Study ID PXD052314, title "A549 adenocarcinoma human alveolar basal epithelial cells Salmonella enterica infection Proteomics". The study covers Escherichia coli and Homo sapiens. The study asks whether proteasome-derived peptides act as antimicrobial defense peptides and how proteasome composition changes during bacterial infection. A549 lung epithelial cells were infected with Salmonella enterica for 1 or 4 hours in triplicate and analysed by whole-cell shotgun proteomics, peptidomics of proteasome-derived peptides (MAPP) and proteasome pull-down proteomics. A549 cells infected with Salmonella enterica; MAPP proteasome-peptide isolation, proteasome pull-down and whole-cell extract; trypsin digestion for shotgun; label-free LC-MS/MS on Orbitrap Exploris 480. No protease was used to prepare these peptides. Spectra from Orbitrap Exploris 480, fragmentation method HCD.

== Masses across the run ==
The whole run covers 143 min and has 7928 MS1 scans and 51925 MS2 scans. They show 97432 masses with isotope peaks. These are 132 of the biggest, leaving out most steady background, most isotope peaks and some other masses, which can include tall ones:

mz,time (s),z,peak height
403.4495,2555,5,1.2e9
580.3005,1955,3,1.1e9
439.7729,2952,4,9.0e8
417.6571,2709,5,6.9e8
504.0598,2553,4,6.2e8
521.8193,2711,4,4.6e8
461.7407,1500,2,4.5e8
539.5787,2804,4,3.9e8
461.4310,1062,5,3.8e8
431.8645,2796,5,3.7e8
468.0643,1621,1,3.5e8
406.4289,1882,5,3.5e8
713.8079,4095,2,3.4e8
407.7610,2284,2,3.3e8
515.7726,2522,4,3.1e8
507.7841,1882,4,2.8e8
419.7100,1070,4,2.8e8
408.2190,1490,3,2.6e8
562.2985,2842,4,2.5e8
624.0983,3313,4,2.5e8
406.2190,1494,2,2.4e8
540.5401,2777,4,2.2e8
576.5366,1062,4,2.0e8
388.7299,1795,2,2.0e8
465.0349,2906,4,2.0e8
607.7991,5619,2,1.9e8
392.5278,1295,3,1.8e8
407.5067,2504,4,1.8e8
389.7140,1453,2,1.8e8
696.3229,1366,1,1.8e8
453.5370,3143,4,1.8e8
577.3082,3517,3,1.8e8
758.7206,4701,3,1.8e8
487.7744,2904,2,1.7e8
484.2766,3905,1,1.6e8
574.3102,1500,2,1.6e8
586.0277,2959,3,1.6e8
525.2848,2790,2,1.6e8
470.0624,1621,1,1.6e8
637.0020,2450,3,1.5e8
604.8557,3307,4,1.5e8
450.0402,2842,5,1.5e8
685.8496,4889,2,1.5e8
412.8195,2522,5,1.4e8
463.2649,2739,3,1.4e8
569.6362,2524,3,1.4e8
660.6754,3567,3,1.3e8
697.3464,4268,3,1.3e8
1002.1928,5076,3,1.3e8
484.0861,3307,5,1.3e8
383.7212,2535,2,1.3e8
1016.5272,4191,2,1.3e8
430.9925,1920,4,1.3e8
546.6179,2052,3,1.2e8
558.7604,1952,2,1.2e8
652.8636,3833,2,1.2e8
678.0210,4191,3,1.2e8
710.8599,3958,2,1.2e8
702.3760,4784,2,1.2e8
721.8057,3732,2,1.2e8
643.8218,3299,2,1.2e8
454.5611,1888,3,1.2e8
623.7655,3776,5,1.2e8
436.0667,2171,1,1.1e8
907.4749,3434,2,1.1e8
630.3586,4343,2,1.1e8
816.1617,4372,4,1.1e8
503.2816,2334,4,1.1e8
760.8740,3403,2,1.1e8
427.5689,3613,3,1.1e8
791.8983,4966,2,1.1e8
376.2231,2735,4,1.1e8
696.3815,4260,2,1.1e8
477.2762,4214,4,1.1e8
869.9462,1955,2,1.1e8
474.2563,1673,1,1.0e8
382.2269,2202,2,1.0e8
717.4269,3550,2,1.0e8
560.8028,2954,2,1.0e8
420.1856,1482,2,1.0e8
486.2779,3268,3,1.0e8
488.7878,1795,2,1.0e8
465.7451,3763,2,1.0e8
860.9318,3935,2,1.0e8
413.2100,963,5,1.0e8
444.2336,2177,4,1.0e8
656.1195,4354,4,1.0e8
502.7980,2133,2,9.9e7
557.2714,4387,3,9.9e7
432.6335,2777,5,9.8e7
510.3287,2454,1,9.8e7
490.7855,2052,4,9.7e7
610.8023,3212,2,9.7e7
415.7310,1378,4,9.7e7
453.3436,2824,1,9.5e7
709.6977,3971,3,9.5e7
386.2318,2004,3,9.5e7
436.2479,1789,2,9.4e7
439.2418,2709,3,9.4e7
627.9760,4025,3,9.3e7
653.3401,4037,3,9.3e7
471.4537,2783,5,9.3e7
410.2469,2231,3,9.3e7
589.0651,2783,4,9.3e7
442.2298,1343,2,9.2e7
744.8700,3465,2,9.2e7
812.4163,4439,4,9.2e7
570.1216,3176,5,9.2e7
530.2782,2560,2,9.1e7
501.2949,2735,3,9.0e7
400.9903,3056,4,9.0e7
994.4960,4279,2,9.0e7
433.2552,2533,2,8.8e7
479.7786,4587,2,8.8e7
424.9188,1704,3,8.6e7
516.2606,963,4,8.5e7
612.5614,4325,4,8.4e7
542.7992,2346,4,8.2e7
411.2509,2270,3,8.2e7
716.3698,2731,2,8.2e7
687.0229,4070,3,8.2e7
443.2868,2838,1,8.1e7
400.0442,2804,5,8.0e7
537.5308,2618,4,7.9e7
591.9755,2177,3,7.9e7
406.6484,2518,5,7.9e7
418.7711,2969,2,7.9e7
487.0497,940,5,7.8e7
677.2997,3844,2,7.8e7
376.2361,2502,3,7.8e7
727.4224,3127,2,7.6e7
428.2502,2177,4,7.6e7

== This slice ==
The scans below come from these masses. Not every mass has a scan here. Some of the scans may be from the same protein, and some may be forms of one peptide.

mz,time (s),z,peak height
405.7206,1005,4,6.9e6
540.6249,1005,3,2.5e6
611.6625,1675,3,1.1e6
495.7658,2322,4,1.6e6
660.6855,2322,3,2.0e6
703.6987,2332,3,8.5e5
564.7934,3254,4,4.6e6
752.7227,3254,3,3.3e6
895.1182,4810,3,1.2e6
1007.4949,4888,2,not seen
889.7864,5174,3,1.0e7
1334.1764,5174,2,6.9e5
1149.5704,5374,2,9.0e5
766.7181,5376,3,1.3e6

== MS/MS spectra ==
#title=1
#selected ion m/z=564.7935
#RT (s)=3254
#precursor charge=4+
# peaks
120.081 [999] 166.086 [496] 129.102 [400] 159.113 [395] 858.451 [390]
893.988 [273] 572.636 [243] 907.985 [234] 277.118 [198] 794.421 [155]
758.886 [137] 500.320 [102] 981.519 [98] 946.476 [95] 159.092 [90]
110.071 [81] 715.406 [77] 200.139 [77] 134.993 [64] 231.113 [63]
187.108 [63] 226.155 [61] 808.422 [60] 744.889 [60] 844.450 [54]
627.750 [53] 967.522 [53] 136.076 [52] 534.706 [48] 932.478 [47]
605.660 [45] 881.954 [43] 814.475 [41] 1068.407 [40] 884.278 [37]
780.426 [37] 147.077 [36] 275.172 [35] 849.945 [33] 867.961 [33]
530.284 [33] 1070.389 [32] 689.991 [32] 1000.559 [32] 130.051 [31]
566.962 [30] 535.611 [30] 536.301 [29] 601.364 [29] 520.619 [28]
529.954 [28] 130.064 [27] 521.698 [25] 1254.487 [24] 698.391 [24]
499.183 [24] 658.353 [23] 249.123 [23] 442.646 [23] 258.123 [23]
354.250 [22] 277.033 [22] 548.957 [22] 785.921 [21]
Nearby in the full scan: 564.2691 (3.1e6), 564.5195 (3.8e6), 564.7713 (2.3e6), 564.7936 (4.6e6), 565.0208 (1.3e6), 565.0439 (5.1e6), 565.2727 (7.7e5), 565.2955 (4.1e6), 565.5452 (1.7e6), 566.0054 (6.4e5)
Plausible peptides: {"AKSYNEQRIRQNVQVFEF": 0.90}
Fragment matches:
* 120.08 = imm. F
* 136.08 = imm. Y
* 166.09 = y(1)
* 200.14 = b(2)
* 277.12 = y(2)-H2O
* 529.95 = b(13)³⁺
* 530.28 = b(13)³⁺ iso1
* 572.64 = b(14)³⁺
* 605.66 = b(15)³⁺
* 744.89 = b(12)²⁺
* 794.42 = b(13)²⁺
* 849.95 = b(14)-NH3²⁺
* 858.45 = b(14)²⁺
* 907.99 = b(15)²⁺
* 981.52 = b(16)²⁺

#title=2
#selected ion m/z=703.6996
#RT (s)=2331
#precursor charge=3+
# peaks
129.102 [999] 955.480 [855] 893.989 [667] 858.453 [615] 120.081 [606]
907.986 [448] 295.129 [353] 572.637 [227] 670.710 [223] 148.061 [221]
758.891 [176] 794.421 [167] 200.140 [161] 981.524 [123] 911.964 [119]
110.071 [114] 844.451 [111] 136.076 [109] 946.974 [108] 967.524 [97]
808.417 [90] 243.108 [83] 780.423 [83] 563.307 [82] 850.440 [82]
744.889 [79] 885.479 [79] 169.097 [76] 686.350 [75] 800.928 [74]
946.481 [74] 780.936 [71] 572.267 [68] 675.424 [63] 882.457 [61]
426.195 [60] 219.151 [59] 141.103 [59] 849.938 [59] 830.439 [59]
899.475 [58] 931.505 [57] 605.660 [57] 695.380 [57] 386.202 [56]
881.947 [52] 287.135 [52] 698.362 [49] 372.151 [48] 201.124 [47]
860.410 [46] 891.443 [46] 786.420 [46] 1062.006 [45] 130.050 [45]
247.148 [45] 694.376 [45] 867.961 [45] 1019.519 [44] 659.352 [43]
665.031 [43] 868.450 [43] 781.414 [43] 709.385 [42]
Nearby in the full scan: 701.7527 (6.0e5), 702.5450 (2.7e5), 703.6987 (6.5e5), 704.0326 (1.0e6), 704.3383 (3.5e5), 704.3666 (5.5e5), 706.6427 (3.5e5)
Against scan 1, this peptide measures about 147.07 Da lighter. Shared peaks include scan 1's b(2), b(12)²⁺, b(13)²⁺, b(14)²⁺, b(15)²⁺ and b(16)²⁺.
Plausible peptides: {"AKSYNEQRIRQNVQVFE": 0.99}
Fragment matches:
* 120.08 = imm. F
* 130.05 = y(1)-H2O
* 136.08 = imm. Y
* 148.06 = y(1)
* 200.14 = b(2)
* 243.11 = internal-QN
* 295.13 = y(2)
* 372.15 = internal-NEQ
* 744.89 = b(12)²⁺
* 794.42 = b(13)²⁺
* 830.44 = y(13)²⁺
* 849.94 = b(14)-NH3²⁺
* 850.44 = b(14)-NH3²⁺ iso1
* 858.45 = b(14)²⁺
* 899.48 = b(15)-NH3²⁺
* 907.99 = b(15)²⁺
* 911.96 = y(14)²⁺
* 946.48 = y(15)-H2O²⁺
* 946.97 = y(15)-NH3²⁺
* 955.48 = y(15)²⁺
* 981.52 = b(16)²⁺
* 1019.52 = y(8)

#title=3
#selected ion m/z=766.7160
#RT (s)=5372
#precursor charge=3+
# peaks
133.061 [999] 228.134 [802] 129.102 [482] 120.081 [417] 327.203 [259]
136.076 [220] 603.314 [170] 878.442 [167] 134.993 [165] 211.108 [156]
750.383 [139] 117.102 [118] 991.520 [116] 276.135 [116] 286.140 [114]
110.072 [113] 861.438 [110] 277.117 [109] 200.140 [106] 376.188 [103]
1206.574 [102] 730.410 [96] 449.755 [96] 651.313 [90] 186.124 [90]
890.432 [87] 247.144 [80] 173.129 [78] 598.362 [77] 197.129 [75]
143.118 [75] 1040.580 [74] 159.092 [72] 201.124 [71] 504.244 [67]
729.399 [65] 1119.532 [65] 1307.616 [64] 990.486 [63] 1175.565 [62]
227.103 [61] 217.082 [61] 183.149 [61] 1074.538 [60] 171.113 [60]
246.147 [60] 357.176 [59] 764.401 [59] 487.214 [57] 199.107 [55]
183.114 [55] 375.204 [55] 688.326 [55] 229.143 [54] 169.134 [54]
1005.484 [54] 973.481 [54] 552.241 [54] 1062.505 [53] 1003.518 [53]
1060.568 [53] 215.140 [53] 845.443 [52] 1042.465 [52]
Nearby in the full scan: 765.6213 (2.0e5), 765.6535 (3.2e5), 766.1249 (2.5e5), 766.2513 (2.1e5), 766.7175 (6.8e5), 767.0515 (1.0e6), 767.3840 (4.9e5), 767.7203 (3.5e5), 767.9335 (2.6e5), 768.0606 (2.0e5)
Plausible peptides: {"VQVFEFQLTSEEMKAIDGLN": 0.99}
Fragment matches:
* 120.08 = imm. F
* 133.06 = y(1)
* 143.12 = internal-GL-CO
* 171.11 = internal-GL
* 197.13 = internal-LT-H2O
* 200.14 = a(2)
* 211.11 = b(2)-NH3
* 215.14 = internal-LT
* 217.08 = internal-SE
* 228.13 = b(2)
* 246.15 = y(2)
* 247.14 = internal-VF
* 276.14 = internal-FQ
* 277.12 = internal-FE
* 286.14 = y(3)-NH3
* 327.20 = b(3)
* 357.18 = internal-AIDG
* 375.20 = internal-QVF
* 376.19 = internal-VFE
* 504.24 = internal-QVFE
* 603.31 = b(5)
* 730.41 = y(7)
* 750.38 = b(6)
* 878.44 = b(7)
* 990.49 = y(9)
* 991.52 = b(8)
* 1074.54 = b(19)-H2O²⁺
* 1119.53 = y(10)
* 1206.57 = y(11)
* 1307.62 = y(12)

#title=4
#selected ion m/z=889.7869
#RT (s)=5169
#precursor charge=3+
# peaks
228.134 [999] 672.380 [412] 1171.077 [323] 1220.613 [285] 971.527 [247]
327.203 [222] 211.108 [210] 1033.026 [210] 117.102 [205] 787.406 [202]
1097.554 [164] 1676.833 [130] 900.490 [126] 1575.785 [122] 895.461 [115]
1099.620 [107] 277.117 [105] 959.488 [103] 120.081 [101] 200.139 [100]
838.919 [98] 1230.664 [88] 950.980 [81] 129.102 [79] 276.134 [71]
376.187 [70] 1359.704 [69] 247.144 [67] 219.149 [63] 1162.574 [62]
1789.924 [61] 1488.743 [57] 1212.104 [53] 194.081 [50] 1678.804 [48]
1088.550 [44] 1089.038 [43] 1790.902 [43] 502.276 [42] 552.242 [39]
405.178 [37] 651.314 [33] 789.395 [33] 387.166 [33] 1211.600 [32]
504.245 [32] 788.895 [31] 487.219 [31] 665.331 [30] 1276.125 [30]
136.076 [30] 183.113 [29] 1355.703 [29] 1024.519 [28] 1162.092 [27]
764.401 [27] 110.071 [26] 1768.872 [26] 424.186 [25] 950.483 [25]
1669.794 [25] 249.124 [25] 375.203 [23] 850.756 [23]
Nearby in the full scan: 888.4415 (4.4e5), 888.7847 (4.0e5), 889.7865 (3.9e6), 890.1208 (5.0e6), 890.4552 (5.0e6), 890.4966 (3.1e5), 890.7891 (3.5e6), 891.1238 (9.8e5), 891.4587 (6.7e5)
Compared with scan 3, the neutral mass is about 369.21 Da heavier. Shared peaks include that scan's b(2) and b(3). Shifted by that mass: that scan's y(1) to 502.28 (y(4) here), y(7) to 1099.62 (y(10) here), y(9) to 1359.70 (y(12) here), y(10) to 1488.74 (y(13) here), y(11) to 1575.79 (y(14) here).
Plausible peptides: {"VQVFEFQLTSEEMKAIDGLNRNV": 0.99}
Fragment matches:
* 120.08 = imm. F
* 200.14 = a(2)
* 211.11 = b(2)-NH3
* 219.15 = internal-VF-CO
* 228.13 = b(2)
* 247.14 = internal-VF
* 249.12 = internal-FE-CO
* 276.13 = internal-FQ
* 277.12 = internal-FE
* 327.20 = b(3)
* 375.20 = internal-QVF
* 376.19 = internal-VFE
* 387.17 = internal-EFQ-H2O
* 405.18 = internal-EFQ
* 424.19 = internal-FEF
* 502.28 = y(4)
* 504.25 = internal-QVFE
* 552.24 = internal-FEFQ
* 672.38 = y(6)
* 787.41 = y(7)
* 838.92 = y(15)²⁺
* 895.46 = y(16)²⁺
* 900.49 = y(8)
* 950.48 = y(17)-H2O²⁺
* 950.98 = y(17)-NH3²⁺
* 959.49 = y(17)²⁺
* 971.53 = y(9)
* 1024.52 = y(18)-NH3²⁺
* 1033.03 = y(18)²⁺
* 1088.55 = y(19)-H2O²⁺
* 1089.04 = y(19)-NH3²⁺
* 1097.55 = y(19)²⁺
* 1099.62 = y(10)
* 1162.57 = b(10)-NH3
* 1171.08 = y(20)²⁺
* 1211.60 = y(21)-H2O²⁺
* 1212.10 = y(21)-NH3²⁺
* 1220.61 = y(21)²⁺
* 1230.66 = y(11)
* 1276.13 = y(22)-NH3²⁺
* 1359.70 = y(12)
* 1488.74 = y(13)
* 1575.79 = y(14)
* 1676.83 = y(15)
* 1678.80 = b(14)-H2O
* 1789.92 = y(16)

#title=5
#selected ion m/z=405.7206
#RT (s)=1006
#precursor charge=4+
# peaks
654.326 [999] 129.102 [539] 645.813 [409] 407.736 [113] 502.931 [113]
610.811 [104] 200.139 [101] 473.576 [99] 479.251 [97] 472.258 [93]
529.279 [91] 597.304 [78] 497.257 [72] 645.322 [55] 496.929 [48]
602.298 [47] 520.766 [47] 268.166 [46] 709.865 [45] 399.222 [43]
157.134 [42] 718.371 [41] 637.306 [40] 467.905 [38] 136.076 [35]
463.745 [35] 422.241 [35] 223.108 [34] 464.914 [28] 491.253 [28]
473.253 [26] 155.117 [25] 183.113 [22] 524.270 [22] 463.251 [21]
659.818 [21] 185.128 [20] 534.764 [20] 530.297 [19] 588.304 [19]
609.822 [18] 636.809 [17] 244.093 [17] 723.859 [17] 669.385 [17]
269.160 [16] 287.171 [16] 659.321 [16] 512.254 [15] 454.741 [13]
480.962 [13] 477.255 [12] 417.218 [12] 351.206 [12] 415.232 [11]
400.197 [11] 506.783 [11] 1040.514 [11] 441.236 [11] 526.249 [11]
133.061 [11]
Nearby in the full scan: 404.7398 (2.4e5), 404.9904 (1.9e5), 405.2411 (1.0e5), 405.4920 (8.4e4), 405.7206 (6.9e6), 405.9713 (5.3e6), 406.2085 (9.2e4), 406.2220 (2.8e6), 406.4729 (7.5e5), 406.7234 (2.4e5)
Plausible peptides: {"LAKSYNEQRIRQN": 0.99}
Fragment matches:
* 133.06 = y(1)
* 136.08 = imm. Y
* 157.13 = a(2)
* 185.13 = b(2)
* 200.14 = internal-AK
* 244.09 = y(2)-NH3
* 269.16 = internal-AKS-H2O
* 287.17 = internal-AKS
* 399.22 = y(6)-NH3²⁺
* 400.20 = y(3)-NH3
* 407.74 = y(6)²⁺
* 417.22 = y(3)
* 463.25 = y(7)-H2O²⁺
* 463.75 = y(7)-NH3²⁺
* 472.26 = y(7)²⁺
* 479.25 = y(11)³⁺
* 502.93 = y(12)³⁺
* 520.77 = y(8)-NH3²⁺
* 529.28 = y(8)²⁺
* 602.30 = y(9)-NH3²⁺
* 610.81 = y(9)²⁺
* 645.32 = y(10)-H2O²⁺
* 645.81 = y(10)-NH3²⁺
* 654.33 = y(10)²⁺
* 669.39 = y(5)-NH3
* 709.87 = y(11)-NH3²⁺
* 718.37 = y(11)²⁺
* 1040.51 = y(8)-NH3

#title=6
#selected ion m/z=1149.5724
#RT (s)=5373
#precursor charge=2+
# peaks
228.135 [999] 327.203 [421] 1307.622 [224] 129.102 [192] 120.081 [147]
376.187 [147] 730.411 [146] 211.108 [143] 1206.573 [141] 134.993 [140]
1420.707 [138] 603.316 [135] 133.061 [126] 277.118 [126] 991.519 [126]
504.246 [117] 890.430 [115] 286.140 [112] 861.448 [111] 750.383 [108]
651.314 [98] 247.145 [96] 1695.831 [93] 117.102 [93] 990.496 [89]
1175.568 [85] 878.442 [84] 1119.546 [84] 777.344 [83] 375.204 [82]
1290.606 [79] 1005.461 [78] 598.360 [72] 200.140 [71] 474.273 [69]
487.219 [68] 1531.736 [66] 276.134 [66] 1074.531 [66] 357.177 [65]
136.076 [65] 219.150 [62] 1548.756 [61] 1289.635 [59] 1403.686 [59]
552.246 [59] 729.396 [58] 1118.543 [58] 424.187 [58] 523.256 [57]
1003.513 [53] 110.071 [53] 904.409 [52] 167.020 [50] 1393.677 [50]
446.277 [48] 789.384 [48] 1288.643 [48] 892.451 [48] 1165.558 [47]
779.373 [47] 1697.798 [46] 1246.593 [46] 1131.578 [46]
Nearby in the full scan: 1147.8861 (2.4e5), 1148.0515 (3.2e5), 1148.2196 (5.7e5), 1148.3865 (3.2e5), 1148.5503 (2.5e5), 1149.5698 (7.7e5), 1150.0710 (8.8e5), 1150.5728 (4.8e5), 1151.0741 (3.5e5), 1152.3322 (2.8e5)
Same neutral mass as scan 3, at another charge and at about the same time. The peaks in common include that scan's b(7), b(8), y(1), y(7), y(9), y(10), y(11) and y(12).
Plausible peptides: {"VQVFEFQLTSEEMKAIDGLN": 0.99}
Fragment matches:
* 120.08 = imm. F
* 133.06 = y(1)
* 200.14 = a(2)
* 211.11 = b(2)-NH3
* 219.15 = internal-VF-CO
* 228.14 = b(2)
* 247.15 = internal-VF
* 276.13 = internal-FQ
* 277.12 = internal-FE
* 286.14 = y(3)-NH3
* 327.20 = b(3)
* 357.18 = internal-AIDG
* 375.20 = internal-QVF
* 376.19 = internal-VFE
* 424.19 = internal-FEF
* 446.28 = a(4)
* 474.27 = b(4)
* 504.25 = internal-QVFE
* 523.26 = internal-VFEF
* 552.25 = internal-FEFQ
* 603.32 = b(5)
* 730.41 = y(7)
* 750.38 = b(6)
* 861.45 = y(8)
* 878.44 = b(7)
* 990.50 = y(9)
* 991.52 = b(8)
* 1074.53 = b(19)-H2O²⁺
* 1119.55 = y(10)
* 1206.57 = y(11)
* 1290.61 = y(12)-NH3
* 1307.62 = y(12)
* 1403.69 = y(13)-NH3
* 1420.71 = y(13)
* 1531.74 = y(14)-NH3
* 1548.76 = y(14)
* 1695.83 = y(15)

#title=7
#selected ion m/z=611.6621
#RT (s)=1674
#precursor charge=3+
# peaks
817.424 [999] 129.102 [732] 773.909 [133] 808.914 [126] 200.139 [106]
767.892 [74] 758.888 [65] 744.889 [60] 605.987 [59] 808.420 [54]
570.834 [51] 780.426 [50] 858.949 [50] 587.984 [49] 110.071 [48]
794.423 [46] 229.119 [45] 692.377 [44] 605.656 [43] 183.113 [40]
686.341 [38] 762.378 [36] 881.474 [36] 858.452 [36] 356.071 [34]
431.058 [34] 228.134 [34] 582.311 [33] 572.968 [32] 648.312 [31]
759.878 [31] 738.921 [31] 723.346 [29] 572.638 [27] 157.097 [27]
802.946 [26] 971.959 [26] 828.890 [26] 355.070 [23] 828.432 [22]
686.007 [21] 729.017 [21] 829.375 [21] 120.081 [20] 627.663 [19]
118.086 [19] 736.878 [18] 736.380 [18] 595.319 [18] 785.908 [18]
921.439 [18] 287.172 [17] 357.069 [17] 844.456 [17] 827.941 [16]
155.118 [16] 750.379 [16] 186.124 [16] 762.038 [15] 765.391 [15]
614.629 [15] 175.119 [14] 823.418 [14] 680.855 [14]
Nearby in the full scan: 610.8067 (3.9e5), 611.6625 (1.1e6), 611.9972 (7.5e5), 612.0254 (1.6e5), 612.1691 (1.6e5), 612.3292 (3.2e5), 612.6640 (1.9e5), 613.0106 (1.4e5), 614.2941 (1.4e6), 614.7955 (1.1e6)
Compared with scan 2, this peptide measures about 276.11 Da lighter. The peaks in common include that scan's b(2), b(12)²⁺, b(13)²⁺ and b(14)²⁺. Moved by the same mass, divided by the ion's charge: that scan's y(13)²⁺ to 692.38 (y(11)²⁺ here), y(14)²⁺ to 773.91 (y(12)²⁺ here), y(15)²⁺ to 817.42 (y(13)²⁺ here).
Plausible peptides: {"AKSYNEQRIRQNVQV": 0.99}
Fragment matches:
* 118.09 = y(1)
* 183.11 = b(2)-NH3
* 200.14 = b(2)
* 228.13 = y(2)-H2O
* 229.12 = y(2)-NH3
* 287.17 = b(3)
* 570.83 = y(9)²⁺
* 587.98 = y(14)³⁺
* 605.66 = prec-H2O³⁺
* 605.99 = prec-NH3³⁺
* 692.38 = y(11)²⁺
* 736.38 = b(12)-NH3²⁺
* 736.88 = b(12)-NH3²⁺ iso1
* 744.89 = b(12)²⁺
* 765.39 = y(12)-NH3²⁺
* 773.91 = y(12)²⁺
* 785.91 = b(13)-NH3²⁺
* 794.42 = b(13)²⁺
* 808.42 = y(13)-H2O²⁺
* 808.91 = y(13)-NH3²⁺
* 817.42 = y(13)²⁺
* 858.45 = b(14)²⁺
* 858.95 = b(14)²⁺ iso1
* 881.47 = y(14)²⁺

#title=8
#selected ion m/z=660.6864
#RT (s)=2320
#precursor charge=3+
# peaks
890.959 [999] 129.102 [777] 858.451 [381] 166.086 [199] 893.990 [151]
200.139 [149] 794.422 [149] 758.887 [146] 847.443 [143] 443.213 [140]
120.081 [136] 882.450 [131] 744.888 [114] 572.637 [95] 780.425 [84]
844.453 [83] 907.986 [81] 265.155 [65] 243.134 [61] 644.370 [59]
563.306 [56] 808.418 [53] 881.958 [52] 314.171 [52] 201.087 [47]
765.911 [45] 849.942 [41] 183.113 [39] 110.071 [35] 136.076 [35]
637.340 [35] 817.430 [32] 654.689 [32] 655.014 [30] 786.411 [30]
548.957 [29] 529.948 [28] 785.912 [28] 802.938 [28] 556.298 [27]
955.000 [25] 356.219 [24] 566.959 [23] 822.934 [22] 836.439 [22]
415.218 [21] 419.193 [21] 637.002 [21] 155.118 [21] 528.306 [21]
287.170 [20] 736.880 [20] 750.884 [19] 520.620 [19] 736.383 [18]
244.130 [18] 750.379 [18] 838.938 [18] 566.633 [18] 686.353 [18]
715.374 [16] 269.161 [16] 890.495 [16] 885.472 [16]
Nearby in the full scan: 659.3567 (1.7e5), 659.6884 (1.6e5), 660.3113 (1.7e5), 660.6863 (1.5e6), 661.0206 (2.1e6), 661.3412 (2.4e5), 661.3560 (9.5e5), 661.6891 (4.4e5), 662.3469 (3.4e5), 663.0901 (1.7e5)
Against scan 2, this peptide measures about 129.04 Da lighter. Shared peaks include scan 2's b(2), b(12)²⁺, b(13)²⁺, b(14)²⁺ and b(15)²⁺. Shifted by that mass, divided by the ion's charge: scan 2's y(2) to 166.09 (y(1) here), y(13)²⁺ to 765.91 (y(12)²⁺ here), y(14)²⁺ to 847.44 (y(13)²⁺ here), y(15)²⁺ to 890.96 (y(14)²⁺ here).
Plausible peptides: {"AKSYNEQRIRQNVQVF": 0.99}
Fragment matches:
* 120.08 = imm. F
* 136.08 = imm. Y
* 166.09 = y(1)
* 183.11 = b(2)-NH3
* 200.14 = b(2)
* 265.16 = y(2)
* 269.16 = b(3)-H2O
* 287.17 = b(3)
* 637.00 = y(15)³⁺
* 637.34 = y(15)³⁺ iso1
* 644.37 = y(10)²⁺
* 654.69 = prec-H2O³⁺
* 655.01 = prec-NH3³⁺
* 744.89 = b(12)²⁺
* 765.91 = y(12)²⁺
* 785.91 = b(13)-NH3²⁺
* 786.41 = b(13)-NH3²⁺ iso1
* 794.42 = b(13)²⁺
* 847.44 = y(13)²⁺
* 849.94 = b(14)-NH3²⁺
* 858.45 = b(14)²⁺
* 881.96 = y(14)-H2O²⁺
* 882.45 = y(14)-NH3²⁺
* 890.96 = y(14)²⁺
* 907.99 = b(15)²⁺
* 955.00 = y(15)²⁺

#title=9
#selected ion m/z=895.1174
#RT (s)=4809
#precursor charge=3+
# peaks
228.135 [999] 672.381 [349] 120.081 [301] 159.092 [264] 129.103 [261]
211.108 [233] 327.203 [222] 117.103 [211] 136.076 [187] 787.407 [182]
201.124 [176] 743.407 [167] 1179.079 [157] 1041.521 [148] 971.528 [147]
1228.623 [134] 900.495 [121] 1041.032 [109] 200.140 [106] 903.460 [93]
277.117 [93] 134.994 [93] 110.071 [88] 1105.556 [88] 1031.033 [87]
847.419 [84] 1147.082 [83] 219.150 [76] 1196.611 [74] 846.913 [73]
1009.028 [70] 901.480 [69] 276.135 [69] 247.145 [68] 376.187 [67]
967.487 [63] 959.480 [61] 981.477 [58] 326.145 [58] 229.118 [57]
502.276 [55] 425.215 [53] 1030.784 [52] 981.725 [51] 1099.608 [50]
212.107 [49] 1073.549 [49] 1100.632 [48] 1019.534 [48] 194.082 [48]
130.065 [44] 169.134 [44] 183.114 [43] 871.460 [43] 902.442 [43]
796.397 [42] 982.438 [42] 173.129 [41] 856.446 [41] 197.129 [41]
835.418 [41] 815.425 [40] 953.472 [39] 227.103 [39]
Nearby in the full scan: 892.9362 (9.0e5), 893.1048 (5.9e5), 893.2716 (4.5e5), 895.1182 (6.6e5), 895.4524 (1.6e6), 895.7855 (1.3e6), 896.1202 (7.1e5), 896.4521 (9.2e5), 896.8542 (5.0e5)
Relative to scan 4, the neutral mass is about 15.99 Da heavier. Shared peaks include scan 4's b(2), b(3), y(4), y(6), y(7), y(8) and y(9). Moved by the same mass, divided by the ion's charge: that scan's y(15)²⁺ to 846.91, y(16)²⁺ to 903.46, y(17)²⁺ to 967.49, y(18)²⁺ to 1041.03, y(19)²⁺ to 1105.56.
Plausible peptides: {"VQVFEFQLTSEEM[Oxidation]KAIDGLNRNV": 0.99}
Fragment matches:
* 120.08 = imm. F
* 200.14 = a(2)
* 201.12 = internal-ID-CO
* 211.11 = b(2)-NH3
* 219.15 = internal-VF-CO
* 228.14 = b(2)
* 229.12 = internal-ID
* 247.15 = internal-VF
* 276.14 = internal-FQ
* 277.12 = internal-FE
* 327.20 = b(3)
* 376.19 = internal-VFE
* 502.28 = y(4)
* 672.38 = y(6)
* 787.41 = y(7)
* 796.40 = y(14)²⁺
* 846.91 = y(15)²⁺
* 847.42 = y(15)²⁺ iso1
* 871.46 = y(16)-CH4SO²⁺
* 900.50 = y(8)
* 903.46 = y(16)²⁺
* 967.49 = y(17)²⁺
* 971.53 = y(9)
* 1009.03 = y(18)-CH4SO²⁺
* 1041.03 = y(18)²⁺
* 1073.55 = y(19)-CH4SO²⁺
* 1105.56 = y(19)²⁺
* 1147.08 = y(20)-CH4SO²⁺
* 1179.08 = y(20)²⁺
* 1196.61 = y(21)-CH4SO²⁺
* 1228.62 = y(21)²⁺

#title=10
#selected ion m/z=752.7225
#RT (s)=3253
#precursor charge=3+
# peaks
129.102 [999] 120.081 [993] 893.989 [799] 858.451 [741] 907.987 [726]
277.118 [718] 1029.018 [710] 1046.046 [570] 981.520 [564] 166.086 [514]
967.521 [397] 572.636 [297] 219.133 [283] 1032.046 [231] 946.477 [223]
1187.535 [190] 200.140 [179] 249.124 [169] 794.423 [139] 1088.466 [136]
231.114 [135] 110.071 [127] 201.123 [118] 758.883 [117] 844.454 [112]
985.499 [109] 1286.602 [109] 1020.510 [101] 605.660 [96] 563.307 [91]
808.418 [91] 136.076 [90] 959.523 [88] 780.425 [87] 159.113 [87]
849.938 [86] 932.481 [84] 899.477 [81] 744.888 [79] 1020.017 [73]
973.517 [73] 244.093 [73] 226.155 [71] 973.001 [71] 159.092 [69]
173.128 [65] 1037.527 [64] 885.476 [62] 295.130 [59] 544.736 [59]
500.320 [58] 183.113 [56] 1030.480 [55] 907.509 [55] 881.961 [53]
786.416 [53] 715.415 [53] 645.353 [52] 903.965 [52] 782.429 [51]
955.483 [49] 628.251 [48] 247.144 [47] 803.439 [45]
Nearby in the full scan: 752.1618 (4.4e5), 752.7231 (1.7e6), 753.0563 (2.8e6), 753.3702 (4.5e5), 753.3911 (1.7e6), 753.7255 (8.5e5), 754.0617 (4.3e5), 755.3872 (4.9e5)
The same neutral mass as scan 1, at another charge and at about the same time. Shared peaks include scan 1's b(2), b(12)²⁺, b(13)²⁺, b(14)²⁺, b(15)²⁺, b(16)²⁺ and y(1).
Plausible peptides: {"AKSYNEQRIRQNVQVFEF": 0.99}
Fragment matches:
* 120.08 = imm. F
* 136.08 = imm. Y
* 166.09 = y(1)
* 183.11 = b(2)-NH3
* 200.14 = b(2)
* 244.09 = internal-NE
* 247.14 = internal-VF
* 277.12 = y(2)-H2O
* 295.13 = y(2)
* 744.89 = b(12)²⁺
* 782.43 = y(12)²⁺
* 794.42 = b(13)²⁺
* 849.94 = b(14)-NH3²⁺
* 858.45 = b(14)²⁺
* 899.48 = b(15)-NH3²⁺
* 903.97 = y(14)²⁺
* 907.99 = b(15)²⁺
* 973.00 = b(16)-NH3²⁺
* 981.52 = b(16)²⁺
* 985.50 = y(15)²⁺
* 1020.02 = y(16)-H2O²⁺
* 1020.51 = y(16)-NH3²⁺
* 1029.02 = y(16)²⁺
* 1037.53 = b(17)-NH3²⁺
* 1046.05 = b(17)²⁺

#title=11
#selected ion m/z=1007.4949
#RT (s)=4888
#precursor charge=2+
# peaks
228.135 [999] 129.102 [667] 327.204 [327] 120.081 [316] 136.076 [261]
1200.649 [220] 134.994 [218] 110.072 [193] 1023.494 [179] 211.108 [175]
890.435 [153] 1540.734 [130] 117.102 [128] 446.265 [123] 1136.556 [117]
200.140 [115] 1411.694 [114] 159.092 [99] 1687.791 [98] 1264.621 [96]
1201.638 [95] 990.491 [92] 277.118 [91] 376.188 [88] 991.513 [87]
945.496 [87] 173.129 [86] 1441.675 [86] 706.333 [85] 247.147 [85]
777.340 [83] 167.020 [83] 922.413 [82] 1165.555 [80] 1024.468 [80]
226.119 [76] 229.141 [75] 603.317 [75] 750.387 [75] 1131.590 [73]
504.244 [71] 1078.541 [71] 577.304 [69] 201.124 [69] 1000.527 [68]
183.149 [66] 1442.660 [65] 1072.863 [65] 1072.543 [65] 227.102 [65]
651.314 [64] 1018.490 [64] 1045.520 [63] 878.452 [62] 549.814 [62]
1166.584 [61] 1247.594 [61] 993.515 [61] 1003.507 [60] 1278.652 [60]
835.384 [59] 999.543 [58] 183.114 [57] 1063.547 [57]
Compared with scan 3, the neutral mass is about 284.15 Da lighter. Recurring here: scan 3's b(2), b(3), b(5), b(6), b(7) and b(8). Shifted by that mass: that scan's y(7) to 446.27 (y(4) here), y(9) to 706.33 (y(6) here), y(10) to 835.38 (y(7) here), y(11) to 922.41 (y(8) here).
Plausible peptides: {"VQVFEFQLTSEEMKAID": 0.99}
Fragment matches:
* 120.08 = imm. F
* 200.14 = a(2)
* 211.11 = b(2)-NH3
* 228.14 = b(2)
* 247.15 = internal-VF
* 277.12 = internal-FE
* 327.20 = b(3)
* 376.19 = internal-VFE
* 446.27 = y(4)
* 504.24 = internal-QVFE
* 577.30 = y(5)
* 603.32 = b(5)
* 706.33 = y(6)
* 750.39 = b(6)
* 835.38 = y(7)
* 878.45 = b(7)
* 922.41 = y(8)
* 991.51 = b(8)
* 1136.56 = y(10)
* 1247.59 = y(11)-NH3
* 1264.62 = y(11)
* 1411.69 = y(12)
* 1540.73 = y(13)
* 1687.79 = y(14)

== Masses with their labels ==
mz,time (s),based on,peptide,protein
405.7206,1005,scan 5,LAKSYNEQRIRQN,AKR1C1 (or a close relative)
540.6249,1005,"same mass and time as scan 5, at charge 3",LAKSYNEQRIRQN,AKR1C1 (or a close relative)
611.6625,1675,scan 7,AKSYNEQRIRQNVQV,AKR1C1 (or a close relative)
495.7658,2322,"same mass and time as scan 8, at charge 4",AKSYNEQRIRQNVQVF,AKR1C1 (or a close relative)
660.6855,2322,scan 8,AKSYNEQRIRQNVQVF,AKR1C1 (or a close relative)
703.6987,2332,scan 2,AKSYNEQRIRQNVQVFE,AKR1C1 (or a close relative)
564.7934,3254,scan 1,AKSYNEQRIRQNVQVFEF,AKR1C1 (or a close relative)
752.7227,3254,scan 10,AKSYNEQRIRQNVQVFEF,AKR1C1 (or a close relative)
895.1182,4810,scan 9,VQVFEFQLTSEEM[Oxidation]KAIDGLNRNV,AKR1C1 (or a close relative)
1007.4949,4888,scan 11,VQVFEFQLTSEEMKAID,AKR1C1 (or a close relative)
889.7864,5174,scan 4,VQVFEFQLTSEEMKAIDGLNRNV,AKR1C1 (or a close relative)
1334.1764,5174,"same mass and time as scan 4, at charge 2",VQVFEFQLTSEEMKAIDGLNRNV,AKR1C1 (or a close relative)
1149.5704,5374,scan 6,VQVFEFQLTSEEMKAIDGLN,AKR1C1 (or a close relative)
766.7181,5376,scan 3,VQVFEFQLTSEEMKAIDGLN,AKR1C1 (or a close relative)

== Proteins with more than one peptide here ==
- Scans 1, 2, 3, 4, 5, 6, 7, 8, 9, 10 and 11: 8 peptides of Aldo-keto reductase family 1 member C1 (AKR1C1, Q04828). These scans cover residues 268-303 of its 323 residues. Each could also come from a close relative.